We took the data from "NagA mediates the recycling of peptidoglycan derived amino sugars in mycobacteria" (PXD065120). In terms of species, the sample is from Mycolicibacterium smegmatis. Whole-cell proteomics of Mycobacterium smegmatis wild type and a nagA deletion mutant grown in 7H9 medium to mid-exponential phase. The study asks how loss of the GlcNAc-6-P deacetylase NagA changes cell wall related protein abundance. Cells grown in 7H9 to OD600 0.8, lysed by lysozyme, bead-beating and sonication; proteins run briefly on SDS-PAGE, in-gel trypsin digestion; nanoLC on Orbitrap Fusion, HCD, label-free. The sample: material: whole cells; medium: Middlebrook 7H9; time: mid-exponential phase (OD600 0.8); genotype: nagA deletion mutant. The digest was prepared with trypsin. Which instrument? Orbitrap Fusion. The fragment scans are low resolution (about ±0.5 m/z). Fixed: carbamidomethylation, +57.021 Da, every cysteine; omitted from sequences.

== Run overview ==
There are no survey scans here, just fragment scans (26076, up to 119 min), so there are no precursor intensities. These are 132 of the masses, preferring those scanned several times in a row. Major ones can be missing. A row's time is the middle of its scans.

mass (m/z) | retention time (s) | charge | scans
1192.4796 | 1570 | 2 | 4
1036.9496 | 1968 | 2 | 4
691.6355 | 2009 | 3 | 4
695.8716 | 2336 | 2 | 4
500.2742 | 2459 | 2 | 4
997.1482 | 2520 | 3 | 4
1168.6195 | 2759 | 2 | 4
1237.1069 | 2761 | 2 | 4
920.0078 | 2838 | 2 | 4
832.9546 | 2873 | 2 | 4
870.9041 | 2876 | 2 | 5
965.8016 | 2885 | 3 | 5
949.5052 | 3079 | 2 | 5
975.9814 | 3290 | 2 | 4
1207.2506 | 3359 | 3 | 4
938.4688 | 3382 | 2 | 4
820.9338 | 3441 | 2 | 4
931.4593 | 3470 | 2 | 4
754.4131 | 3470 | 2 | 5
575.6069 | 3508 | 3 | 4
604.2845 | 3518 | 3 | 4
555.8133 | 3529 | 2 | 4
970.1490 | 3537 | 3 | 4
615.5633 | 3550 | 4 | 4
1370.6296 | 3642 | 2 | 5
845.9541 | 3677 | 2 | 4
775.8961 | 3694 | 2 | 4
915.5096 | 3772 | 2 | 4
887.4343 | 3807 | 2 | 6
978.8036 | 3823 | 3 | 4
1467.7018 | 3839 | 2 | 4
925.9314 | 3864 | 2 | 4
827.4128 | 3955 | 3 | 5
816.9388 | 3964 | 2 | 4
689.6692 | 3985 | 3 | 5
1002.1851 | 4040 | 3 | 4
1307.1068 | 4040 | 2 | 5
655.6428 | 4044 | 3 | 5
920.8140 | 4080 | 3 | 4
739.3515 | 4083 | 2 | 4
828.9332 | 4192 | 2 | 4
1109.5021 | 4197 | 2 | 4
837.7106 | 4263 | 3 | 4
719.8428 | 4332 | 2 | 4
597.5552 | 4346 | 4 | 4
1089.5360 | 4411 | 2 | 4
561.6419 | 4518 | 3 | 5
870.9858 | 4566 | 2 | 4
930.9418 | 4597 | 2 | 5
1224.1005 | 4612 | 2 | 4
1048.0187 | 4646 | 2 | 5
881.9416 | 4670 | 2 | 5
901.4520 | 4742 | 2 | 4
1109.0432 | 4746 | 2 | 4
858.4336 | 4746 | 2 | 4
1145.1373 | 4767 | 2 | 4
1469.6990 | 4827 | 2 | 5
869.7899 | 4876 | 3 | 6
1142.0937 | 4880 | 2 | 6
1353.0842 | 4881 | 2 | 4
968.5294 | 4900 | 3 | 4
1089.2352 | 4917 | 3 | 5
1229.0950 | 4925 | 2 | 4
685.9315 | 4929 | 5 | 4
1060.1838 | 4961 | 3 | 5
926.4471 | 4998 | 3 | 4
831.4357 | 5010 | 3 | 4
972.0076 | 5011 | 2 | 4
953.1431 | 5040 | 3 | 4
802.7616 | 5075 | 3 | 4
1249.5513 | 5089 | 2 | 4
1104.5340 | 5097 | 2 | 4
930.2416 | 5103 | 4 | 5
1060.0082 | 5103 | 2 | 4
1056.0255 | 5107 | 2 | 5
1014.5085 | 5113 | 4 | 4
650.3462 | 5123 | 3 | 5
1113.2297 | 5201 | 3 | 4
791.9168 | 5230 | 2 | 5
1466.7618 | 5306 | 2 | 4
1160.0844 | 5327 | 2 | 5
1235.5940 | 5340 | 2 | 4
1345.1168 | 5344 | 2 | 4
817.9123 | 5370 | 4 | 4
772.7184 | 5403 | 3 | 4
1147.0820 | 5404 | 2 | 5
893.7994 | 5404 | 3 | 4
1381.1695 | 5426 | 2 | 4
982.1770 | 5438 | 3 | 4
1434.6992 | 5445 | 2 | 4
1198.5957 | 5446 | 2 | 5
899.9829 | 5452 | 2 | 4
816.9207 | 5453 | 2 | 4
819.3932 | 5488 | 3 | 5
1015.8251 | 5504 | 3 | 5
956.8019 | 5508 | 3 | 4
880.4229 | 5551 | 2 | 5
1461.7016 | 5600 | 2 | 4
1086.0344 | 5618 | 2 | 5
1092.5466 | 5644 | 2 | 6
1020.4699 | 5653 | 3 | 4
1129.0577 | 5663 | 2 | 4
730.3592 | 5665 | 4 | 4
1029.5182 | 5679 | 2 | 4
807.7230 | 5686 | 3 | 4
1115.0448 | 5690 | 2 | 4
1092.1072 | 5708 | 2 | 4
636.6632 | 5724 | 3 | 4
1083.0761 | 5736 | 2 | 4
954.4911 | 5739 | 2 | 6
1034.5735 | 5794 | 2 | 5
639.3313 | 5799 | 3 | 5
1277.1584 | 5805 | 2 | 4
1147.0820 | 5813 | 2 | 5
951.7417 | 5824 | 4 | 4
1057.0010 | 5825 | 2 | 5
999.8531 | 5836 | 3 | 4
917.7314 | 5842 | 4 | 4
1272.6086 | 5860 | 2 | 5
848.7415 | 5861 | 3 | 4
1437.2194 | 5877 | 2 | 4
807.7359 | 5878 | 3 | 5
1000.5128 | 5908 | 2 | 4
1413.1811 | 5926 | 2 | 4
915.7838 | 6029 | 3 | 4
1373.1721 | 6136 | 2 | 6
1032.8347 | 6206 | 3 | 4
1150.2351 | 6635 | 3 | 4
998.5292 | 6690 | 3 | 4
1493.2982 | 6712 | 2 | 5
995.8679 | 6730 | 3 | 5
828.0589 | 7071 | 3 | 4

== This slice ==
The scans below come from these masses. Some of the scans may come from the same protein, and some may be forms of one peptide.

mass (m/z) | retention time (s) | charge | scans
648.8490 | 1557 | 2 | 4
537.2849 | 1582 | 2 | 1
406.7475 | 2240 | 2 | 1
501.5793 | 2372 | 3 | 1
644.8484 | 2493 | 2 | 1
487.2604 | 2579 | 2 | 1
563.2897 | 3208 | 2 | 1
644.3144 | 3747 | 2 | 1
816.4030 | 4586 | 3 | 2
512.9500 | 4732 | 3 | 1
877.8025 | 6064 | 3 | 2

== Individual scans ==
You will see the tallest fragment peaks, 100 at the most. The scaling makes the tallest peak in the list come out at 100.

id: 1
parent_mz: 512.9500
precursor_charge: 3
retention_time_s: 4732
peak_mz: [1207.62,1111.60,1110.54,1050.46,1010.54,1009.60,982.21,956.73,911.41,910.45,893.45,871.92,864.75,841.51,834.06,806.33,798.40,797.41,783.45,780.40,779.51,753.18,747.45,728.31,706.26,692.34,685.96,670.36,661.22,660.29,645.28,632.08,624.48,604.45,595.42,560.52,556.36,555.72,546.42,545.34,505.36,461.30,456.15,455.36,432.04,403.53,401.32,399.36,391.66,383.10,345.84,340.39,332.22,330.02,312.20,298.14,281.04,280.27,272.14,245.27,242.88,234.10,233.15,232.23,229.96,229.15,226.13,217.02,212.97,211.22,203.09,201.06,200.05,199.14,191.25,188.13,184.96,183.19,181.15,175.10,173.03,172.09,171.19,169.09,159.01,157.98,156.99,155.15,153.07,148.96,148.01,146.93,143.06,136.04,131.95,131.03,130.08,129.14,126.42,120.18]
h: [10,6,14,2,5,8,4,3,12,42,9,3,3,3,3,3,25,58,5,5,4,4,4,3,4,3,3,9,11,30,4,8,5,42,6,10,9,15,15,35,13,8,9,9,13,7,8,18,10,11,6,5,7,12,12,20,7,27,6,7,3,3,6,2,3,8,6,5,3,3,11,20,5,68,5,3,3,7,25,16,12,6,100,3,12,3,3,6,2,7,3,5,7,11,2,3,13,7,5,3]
Peptide call: VVMPTVLHDIAWR
Confidence in the match: secure
Protein: Acyl-CoA dehydrogenase (MSMEG_4826, A0R1P4)
What each peak is:
* 159.01 = W immonium
* 171.19 = a2
* 175.10 = y1
* 181.15 = b2-H2O or y2(2+)
* 199.14 = b2
* 312.20 = b3-H2O
* 330.02 = b3
* 399.36 = y6(2+)
* 456.15 = y7(2+)
* 505.36 = y8(2+)
* 545.34 = y4
* 546.42 = y4 13C
* 555.72 = y9(2+)
* 604.45 = y10(2+)
* 660.29 = y5
* 661.22 = y5 13C
* 797.41 = y6
* 798.40 = y6 13C
* 893.45 = y7-NH3
* 910.45 = y7
* 911.41 = y7 13C
* 1009.60 = y8
* 1010.54 = y8 13C
* 1110.54 = y9
* 1111.60 = y9 13C
* 1207.62 = y10

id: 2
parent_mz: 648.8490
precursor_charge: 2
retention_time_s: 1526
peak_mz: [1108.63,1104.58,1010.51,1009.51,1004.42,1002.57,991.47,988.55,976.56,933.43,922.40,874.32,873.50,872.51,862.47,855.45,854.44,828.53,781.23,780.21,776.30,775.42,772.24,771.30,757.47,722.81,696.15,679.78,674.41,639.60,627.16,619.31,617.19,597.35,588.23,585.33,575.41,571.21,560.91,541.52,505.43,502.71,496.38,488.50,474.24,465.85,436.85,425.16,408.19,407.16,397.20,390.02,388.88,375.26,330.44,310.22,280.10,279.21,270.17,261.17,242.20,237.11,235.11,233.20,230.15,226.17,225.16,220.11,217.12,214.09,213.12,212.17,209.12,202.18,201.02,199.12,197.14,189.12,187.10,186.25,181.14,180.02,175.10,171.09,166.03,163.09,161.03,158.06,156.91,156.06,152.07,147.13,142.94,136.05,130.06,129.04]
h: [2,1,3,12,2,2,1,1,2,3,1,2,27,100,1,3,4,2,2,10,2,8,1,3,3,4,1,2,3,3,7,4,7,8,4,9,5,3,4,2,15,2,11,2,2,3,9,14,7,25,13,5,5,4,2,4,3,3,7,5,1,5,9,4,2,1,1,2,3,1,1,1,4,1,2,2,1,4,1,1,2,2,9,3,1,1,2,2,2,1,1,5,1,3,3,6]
Peptide call: STVHPTVAEVTR
Confidence in the match: secure
Protein: Phosphogluconate dehydratase (edd, A0QP89)
What each peak is:
* 161.03 = a2
* 171.09 = b2-H2O
* 175.10 = y1
* 189.12 = b2
* 270.17 = b3-H2O
* 375.26 = y3
* 397.20 = a4
* 407.16 = b4-H2O
* 425.16 = b4
* 436.85 = y8(2+)
* 496.38 = y9-H2O(2+)
* 505.43 = y9(2+)
* 575.41 = y5
* 674.41 = y6
* 757.47 = y7-H2O
* 775.42 = y7
* 776.30 = y7 13C
* 854.44 = y8-H2O
* 872.51 = y8
* 873.50 = y8 13C
* 1009.51 = y9
* 1010.51 = y9 13C

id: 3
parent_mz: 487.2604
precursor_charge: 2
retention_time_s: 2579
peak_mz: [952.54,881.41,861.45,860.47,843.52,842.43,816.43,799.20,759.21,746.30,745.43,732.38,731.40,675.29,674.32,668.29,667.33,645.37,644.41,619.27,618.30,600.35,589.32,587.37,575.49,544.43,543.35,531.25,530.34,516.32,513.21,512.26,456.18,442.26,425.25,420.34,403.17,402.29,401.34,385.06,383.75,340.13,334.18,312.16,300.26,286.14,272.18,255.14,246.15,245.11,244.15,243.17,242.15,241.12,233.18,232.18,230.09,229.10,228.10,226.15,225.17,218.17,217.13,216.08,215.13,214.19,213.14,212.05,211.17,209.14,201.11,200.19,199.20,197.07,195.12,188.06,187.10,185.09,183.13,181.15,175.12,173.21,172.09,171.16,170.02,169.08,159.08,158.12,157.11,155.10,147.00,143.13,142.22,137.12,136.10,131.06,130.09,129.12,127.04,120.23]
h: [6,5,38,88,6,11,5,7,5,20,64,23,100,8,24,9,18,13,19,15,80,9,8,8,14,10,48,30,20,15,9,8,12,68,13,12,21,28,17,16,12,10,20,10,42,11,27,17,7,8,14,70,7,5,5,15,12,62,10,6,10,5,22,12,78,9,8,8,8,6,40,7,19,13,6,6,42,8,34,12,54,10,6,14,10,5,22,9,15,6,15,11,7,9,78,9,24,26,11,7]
Peptide call: IADASIMPR
Confidence in the match: favoured
Close rivals: IDAASIMPR, outside chance
Protein: Glucose-methanol-choline oxidoreductase (MSMEI_0274, I7F556), if the peptide is right
What each peak is, taking the likeliest candidate:
* 157.11 = a2 or y1-H2O
* 175.12 = y1
* 185.09 = b2
* 255.14 = y2-NH3
* 272.18 = y2 or a3
* 300.26 = b3
* 403.17 = y3
* 516.32 = y4
* 674.32 = y6
* 675.29 = y6 13C
* 842.43 = y8-H2O
* 843.52 = y8-H2O 13C
* 860.47 = y8
* 861.45 = y8 13C

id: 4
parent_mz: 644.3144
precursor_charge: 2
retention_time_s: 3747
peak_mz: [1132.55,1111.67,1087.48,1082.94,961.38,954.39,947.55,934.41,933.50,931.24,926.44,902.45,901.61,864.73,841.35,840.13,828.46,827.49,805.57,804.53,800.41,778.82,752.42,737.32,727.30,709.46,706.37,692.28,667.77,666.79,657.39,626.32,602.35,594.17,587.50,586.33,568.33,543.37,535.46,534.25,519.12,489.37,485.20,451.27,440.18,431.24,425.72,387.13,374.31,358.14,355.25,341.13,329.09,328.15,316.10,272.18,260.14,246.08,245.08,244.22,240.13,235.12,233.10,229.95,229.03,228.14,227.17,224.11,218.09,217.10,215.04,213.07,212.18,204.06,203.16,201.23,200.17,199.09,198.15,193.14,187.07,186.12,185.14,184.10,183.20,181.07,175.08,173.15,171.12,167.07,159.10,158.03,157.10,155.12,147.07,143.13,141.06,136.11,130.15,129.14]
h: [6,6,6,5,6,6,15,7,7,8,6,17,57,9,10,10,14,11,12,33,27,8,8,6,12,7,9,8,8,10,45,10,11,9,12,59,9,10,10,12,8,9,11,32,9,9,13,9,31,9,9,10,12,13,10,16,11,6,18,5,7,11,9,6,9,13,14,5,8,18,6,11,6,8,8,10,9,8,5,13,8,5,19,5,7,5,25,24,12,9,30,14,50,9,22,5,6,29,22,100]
Peptide call: GVDDPFAPDGGLK
Confidence in the match: probable
Protein: Phosphogluconate dehydratase (edd, A0QP89)
What each peak is:
* 129.14 = a2
* 147.07 = y1
* 157.10 = b2
* 244.22 = a3
* 260.14 = y2
* 272.18 = b3
* 374.31 = y4
* 387.13 = b4
* 451.27 = y9(2+)
* 489.37 = y5
* 568.33 = y6-H2O
* 586.33 = y6
* 587.50 = y6 13C
* 657.39 = y7
* 804.53 = y8
* 805.57 = y8 13C
* 901.61 = y9
* 902.45 = y9 13C
* 954.39 = b10-NH3

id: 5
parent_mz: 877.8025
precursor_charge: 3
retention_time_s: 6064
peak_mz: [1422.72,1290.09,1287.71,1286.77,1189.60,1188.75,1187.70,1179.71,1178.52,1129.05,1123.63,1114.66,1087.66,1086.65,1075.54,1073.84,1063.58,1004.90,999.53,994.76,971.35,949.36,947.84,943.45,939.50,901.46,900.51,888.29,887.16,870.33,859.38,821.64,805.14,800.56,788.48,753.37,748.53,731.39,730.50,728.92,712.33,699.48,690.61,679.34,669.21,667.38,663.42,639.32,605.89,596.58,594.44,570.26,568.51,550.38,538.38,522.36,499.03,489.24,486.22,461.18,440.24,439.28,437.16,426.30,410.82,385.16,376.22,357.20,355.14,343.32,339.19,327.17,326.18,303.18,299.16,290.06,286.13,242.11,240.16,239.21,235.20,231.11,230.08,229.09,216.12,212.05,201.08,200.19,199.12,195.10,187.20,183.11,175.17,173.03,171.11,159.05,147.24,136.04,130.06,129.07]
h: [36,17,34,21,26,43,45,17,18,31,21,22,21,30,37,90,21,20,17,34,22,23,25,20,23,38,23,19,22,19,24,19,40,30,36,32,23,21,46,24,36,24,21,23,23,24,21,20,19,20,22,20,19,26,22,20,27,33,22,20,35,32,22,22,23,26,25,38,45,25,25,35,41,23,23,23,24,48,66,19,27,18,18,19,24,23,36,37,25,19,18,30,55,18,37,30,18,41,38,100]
Peptide call: EKVEPLDLVWPHLQFTPLNEAR
Confidence in the match: secure
Protein: Acyl-CoA dehydrogenase (MSMEG_4826, A0R1P4)
What each peak is:
* 159.05 = W immonium
* 175.17 = y1
* 229.09 = y2-NH3
* 240.16 = b2-H2O
* 339.19 = b3-H2O
* 357.20 = b3
* 486.22 = b4
* 489.24 = y4
* 538.38 = y9(2+)
* 570.26 = y14(3+)
* 663.42 = y11(2+)
* 679.34 = b6-NH3
* 699.48 = y6
* 712.33 = y12(2+)
* 800.56 = y7
* 805.14 = y13(2+)
* 1073.84 = y18(2+)
* 1075.54 = y9
* 1129.05 = b19(2+)
* 1187.70 = y20(2+)
* 1422.72 = y12

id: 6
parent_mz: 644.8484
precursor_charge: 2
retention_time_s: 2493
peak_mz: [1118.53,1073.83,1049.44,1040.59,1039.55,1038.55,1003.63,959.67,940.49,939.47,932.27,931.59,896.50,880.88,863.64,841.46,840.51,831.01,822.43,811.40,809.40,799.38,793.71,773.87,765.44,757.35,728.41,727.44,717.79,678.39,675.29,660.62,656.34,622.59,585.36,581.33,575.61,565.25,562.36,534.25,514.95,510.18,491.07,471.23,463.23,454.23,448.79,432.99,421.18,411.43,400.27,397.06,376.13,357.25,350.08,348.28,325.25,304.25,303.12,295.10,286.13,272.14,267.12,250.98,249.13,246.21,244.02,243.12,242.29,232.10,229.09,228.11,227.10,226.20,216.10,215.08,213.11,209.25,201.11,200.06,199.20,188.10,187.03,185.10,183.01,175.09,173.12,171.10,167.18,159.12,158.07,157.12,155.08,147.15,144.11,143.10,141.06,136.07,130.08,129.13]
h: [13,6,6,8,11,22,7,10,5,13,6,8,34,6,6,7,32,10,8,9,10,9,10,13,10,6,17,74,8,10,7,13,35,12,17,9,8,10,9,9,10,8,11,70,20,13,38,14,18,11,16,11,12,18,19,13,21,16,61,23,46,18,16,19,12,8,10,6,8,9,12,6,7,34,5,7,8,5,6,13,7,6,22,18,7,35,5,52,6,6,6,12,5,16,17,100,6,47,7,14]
Peptide call: VADYLAANPQVK
Confidence in the match: secure
Protein: Conserved hypothetical membrane protein (MSMEI_0236, I7FVV1)
What each peak is:
* 129.13 = y1-H2O
* 136.07 = Y immonium
* 143.10 = a2
* 147.15 = y1
* 171.10 = b2
* 246.21 = y2
* 286.13 = b3
* 421.18 = a4
* 454.23 = y4-NH3
* 471.23 = y4
* 534.25 = a5
* 562.36 = b5
* 585.36 = y5
* 656.34 = y6
* 727.44 = y7
* 728.41 = y7 13C
* 822.43 = y8-H2O
* 840.51 = y8
* 841.46 = y8 13C
* 1003.63 = y9
* 1118.53 = y10

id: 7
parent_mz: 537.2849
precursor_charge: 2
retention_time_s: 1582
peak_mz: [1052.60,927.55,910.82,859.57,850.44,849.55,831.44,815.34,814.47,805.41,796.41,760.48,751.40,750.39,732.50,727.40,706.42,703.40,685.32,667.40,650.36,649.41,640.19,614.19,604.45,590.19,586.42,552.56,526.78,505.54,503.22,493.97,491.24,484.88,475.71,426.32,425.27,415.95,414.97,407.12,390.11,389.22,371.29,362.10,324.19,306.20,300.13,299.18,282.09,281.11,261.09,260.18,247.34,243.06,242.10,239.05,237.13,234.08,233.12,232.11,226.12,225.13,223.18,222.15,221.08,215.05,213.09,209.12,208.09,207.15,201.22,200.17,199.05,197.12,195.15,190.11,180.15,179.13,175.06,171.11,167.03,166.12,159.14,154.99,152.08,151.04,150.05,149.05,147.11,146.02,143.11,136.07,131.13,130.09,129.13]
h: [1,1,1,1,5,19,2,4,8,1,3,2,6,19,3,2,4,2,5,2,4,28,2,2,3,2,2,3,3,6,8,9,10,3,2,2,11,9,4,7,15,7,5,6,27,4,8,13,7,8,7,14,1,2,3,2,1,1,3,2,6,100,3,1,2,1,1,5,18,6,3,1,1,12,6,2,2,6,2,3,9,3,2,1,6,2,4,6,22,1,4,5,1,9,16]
Peptide call: SHVTPYELK
Confidence in the match: secure
Protein: Glutamine synthetase (glnA, A0R083)
What each peak is:
* 129.13 = y1-H2O
* 136.07 = Y immonium
* 147.11 = y1
* 197.12 = a2
* 207.15 = b2-H2O
* 208.09 = b2-NH3
* 225.13 = b2
* 260.18 = y2
* 306.20 = b3-H2O
* 324.19 = b3
* 371.29 = y3-H2O
* 389.22 = y3
* 425.27 = b4
* 426.32 = b4 13C
* 493.97 = y8(2+)
* 649.41 = y5
* 650.36 = y5 13C
* 667.40 = b6-H2O
* 685.32 = b6
* 732.50 = y6-H2O
* 750.39 = y6
* 751.40 = y6 13C
* 796.41 = b7-H2O
* 814.47 = b7
* 815.34 = b7 13C
* 849.55 = y7
* 850.44 = y7 13C

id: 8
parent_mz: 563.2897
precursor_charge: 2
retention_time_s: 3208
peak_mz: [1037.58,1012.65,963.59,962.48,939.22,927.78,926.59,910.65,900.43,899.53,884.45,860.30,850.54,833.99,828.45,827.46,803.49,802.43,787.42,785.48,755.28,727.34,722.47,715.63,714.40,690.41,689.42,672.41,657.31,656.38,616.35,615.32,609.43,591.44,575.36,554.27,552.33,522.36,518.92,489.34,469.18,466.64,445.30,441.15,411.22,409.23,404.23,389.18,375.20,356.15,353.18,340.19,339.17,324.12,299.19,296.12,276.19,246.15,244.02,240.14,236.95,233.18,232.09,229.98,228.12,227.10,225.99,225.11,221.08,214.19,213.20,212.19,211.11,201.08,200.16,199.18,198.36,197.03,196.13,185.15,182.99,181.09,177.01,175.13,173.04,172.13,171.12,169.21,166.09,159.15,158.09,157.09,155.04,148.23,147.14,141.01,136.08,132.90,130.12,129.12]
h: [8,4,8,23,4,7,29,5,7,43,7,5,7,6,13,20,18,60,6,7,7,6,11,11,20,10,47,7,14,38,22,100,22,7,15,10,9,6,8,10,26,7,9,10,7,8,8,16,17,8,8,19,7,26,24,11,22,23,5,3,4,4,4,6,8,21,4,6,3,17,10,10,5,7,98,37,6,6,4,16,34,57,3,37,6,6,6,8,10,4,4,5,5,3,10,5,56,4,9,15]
Peptide call: AGM(ox)QLSLFSR
Confidence in the match: probable
Close rivals: YCINSISLR, outside chance
Protein: Phosphogluconate dehydratase (edd, A0QP89)
What each peak is, taking the likeliest candidate:
* 129.12 = b2
* 157.09 = y1-H2O
* 175.13 = y1
* 276.19 = b3
* 404.23 = b4
* 409.23 = y3
* 522.36 = y4
* 554.27 = p-H2O(2+)
* 591.44 = y5-H2O
* 609.43 = y5
* 722.47 = y6
* 850.54 = y7
* 1037.58 = y9-NH3

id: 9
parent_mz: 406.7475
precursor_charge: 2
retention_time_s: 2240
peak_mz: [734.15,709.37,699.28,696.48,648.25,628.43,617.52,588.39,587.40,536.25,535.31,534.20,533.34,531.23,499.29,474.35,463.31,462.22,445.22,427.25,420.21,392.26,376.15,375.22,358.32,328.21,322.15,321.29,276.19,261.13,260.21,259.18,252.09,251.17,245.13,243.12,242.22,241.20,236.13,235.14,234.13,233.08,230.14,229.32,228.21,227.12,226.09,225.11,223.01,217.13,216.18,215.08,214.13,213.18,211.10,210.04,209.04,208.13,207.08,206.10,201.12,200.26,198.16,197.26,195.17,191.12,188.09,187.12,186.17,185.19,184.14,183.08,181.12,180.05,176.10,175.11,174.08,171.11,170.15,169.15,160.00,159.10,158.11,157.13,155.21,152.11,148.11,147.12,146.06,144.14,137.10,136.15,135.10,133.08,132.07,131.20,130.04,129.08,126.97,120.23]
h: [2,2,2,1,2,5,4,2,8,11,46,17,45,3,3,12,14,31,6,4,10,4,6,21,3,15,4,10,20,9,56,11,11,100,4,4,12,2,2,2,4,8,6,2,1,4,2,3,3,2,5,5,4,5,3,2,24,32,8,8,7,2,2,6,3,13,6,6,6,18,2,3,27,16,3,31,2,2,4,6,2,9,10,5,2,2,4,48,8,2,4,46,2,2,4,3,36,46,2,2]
Peptide call: QPLVDLK
Confidence in the match: secure
Protein: Conserved hypothetical membrane protein (MSMEI_0236, I7FVV1)
What each peak is:
* 129.08 = y1-H2O
* 147.12 = y1
* 208.13 = b2-H2O
* 242.22 = y2-H2O
* 260.21 = y2
* 321.29 = b3-H2O
* 375.22 = y3
* 376.15 = y3 13C
* 420.21 = b4-H2O
* 474.35 = y4
* 535.31 = b5-H2O
* 587.40 = y5
* 588.39 = y5 13C

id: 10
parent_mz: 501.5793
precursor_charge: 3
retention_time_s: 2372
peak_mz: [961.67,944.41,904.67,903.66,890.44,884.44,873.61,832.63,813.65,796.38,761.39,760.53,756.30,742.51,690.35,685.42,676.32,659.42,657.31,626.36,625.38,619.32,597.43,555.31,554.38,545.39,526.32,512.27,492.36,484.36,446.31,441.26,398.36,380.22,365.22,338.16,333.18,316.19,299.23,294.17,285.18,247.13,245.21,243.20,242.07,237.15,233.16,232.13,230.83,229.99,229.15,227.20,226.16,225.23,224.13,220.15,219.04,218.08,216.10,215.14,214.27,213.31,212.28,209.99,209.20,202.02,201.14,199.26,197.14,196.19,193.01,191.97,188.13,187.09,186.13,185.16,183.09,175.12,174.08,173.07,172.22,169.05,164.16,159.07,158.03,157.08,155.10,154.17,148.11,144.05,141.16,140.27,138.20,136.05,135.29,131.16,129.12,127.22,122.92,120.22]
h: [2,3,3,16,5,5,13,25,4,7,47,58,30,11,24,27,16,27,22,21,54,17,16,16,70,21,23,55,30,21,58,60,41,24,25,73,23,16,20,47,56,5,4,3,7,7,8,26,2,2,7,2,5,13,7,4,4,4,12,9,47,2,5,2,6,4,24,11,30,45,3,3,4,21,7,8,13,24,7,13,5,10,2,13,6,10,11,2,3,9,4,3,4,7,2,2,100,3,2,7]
Peptide call: EALLDAEAASYHGR
Confidence in the match: probable
Protein: Phosphogluconate dehydratase (edd, A0QP89)
What each peak is:
* 136.05 = Y immonium
* 157.08 = y1-H2O
* 173.07 = a2
* 175.12 = y1
* 183.09 = b2-H2O
* 201.14 = b2
* 214.27 = y2-H2O or b4(2+)
* 232.13 = y2
* 398.36 = b8-H2O(2+)
* 619.32 = y5
* 690.35 = y6
* 742.51 = b7
* 884.44 = b9
* 890.44 = y8

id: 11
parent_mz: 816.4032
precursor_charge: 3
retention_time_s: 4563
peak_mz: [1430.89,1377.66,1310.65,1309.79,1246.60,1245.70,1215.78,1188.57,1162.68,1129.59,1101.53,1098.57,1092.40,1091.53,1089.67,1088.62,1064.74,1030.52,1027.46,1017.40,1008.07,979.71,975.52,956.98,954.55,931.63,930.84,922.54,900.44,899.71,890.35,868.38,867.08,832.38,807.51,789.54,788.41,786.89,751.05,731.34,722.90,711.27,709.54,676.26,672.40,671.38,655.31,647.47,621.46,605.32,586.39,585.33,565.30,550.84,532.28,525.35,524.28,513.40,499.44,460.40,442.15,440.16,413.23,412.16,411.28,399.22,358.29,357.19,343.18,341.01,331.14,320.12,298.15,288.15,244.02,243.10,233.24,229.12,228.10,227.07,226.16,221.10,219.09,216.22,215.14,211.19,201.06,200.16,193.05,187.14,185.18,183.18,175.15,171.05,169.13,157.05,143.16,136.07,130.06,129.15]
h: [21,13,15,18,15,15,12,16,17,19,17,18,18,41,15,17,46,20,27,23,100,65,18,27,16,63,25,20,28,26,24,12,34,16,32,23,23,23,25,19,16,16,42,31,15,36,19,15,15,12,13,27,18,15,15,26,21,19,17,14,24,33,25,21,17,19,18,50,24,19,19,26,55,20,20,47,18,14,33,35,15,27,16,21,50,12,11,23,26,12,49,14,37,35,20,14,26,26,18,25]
Peptide call: GYVLGPQAEDNVWSLTQEERR
Confidence in the match: secure
Protein: Glutamine synthetase (glnA, A0R083)
What each peak is:
* 136.07 = Y immonium
* 175.15 = y1
* 193.05 = a2
* 221.10 = b2
* 320.12 = b3
* 331.14 = y2
* 460.40 = y3
* 709.54 = y11(2+)
* 867.08 = y14(2+)
* 930.84 = y15(2+)
* 931.63 = y7
* 979.71 = y16(2+)
* 1008.07 = y17(2+)
* 1030.52 = b10
* 1064.74 = y18(2+)

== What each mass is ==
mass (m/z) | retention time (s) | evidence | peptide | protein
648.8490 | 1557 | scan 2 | STVHPTVAEVTR | edd
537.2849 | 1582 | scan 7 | SHVTPYELK | glnA
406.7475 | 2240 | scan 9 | QPLVDLK | Conserved hypothetical membrane protein (I7FVV1)
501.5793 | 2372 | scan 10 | EALLDAEAASYHGR | edd
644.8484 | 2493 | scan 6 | VADYLAANPQVK | Conserved hypothetical membrane protein (I7FVV1)
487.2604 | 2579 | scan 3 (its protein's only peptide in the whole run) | IADASIMPR (uncertain) | Glucose-methanol-choline oxidoreductase (I7F556), if the peptide is right (rests on one peptide)
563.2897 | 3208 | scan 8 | AGM(ox)QLSLFSR | edd
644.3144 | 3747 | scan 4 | GVDDPFAPDGGLK | edd
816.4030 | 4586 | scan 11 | GYVLGPQAEDNVWSLTQEERR | glnA
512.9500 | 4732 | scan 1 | VVMPTVLHDIAWR | Acyl-CoA dehydrogenase (A0R1P4)
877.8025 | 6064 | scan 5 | EKVEPLDLVWPHLQFTPLNEAR | Acyl-CoA dehydrogenase (A0R1P4)

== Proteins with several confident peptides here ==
- Scans 1 and 5: 2 peptides of Acyl-CoA dehydrogenase (MSMEG_4826, A0R1P4). These scans cover residues 24-45 and 339-351 of its 433 residues.
- Scans 2, 4, 8 and 10: 4 peptides of Phosphogluconate dehydratase (edd, A0QP89). These scans cover residues 2-13, 123-132, 208-221 and 412-424 of its 609 residues.
- Scans 6 and 9: 2 peptides of Conserved hypothetical membrane protein (MSMEI_0236, I7FVV1). These scans cover residues 89-100 and 108-114 of its 126 residues.
- Scans 7 and 11: 2 peptides of Glutamine synthetase (glnA, A0R083). These scans cover residues 364-384 and 433-441 of its 446 residues.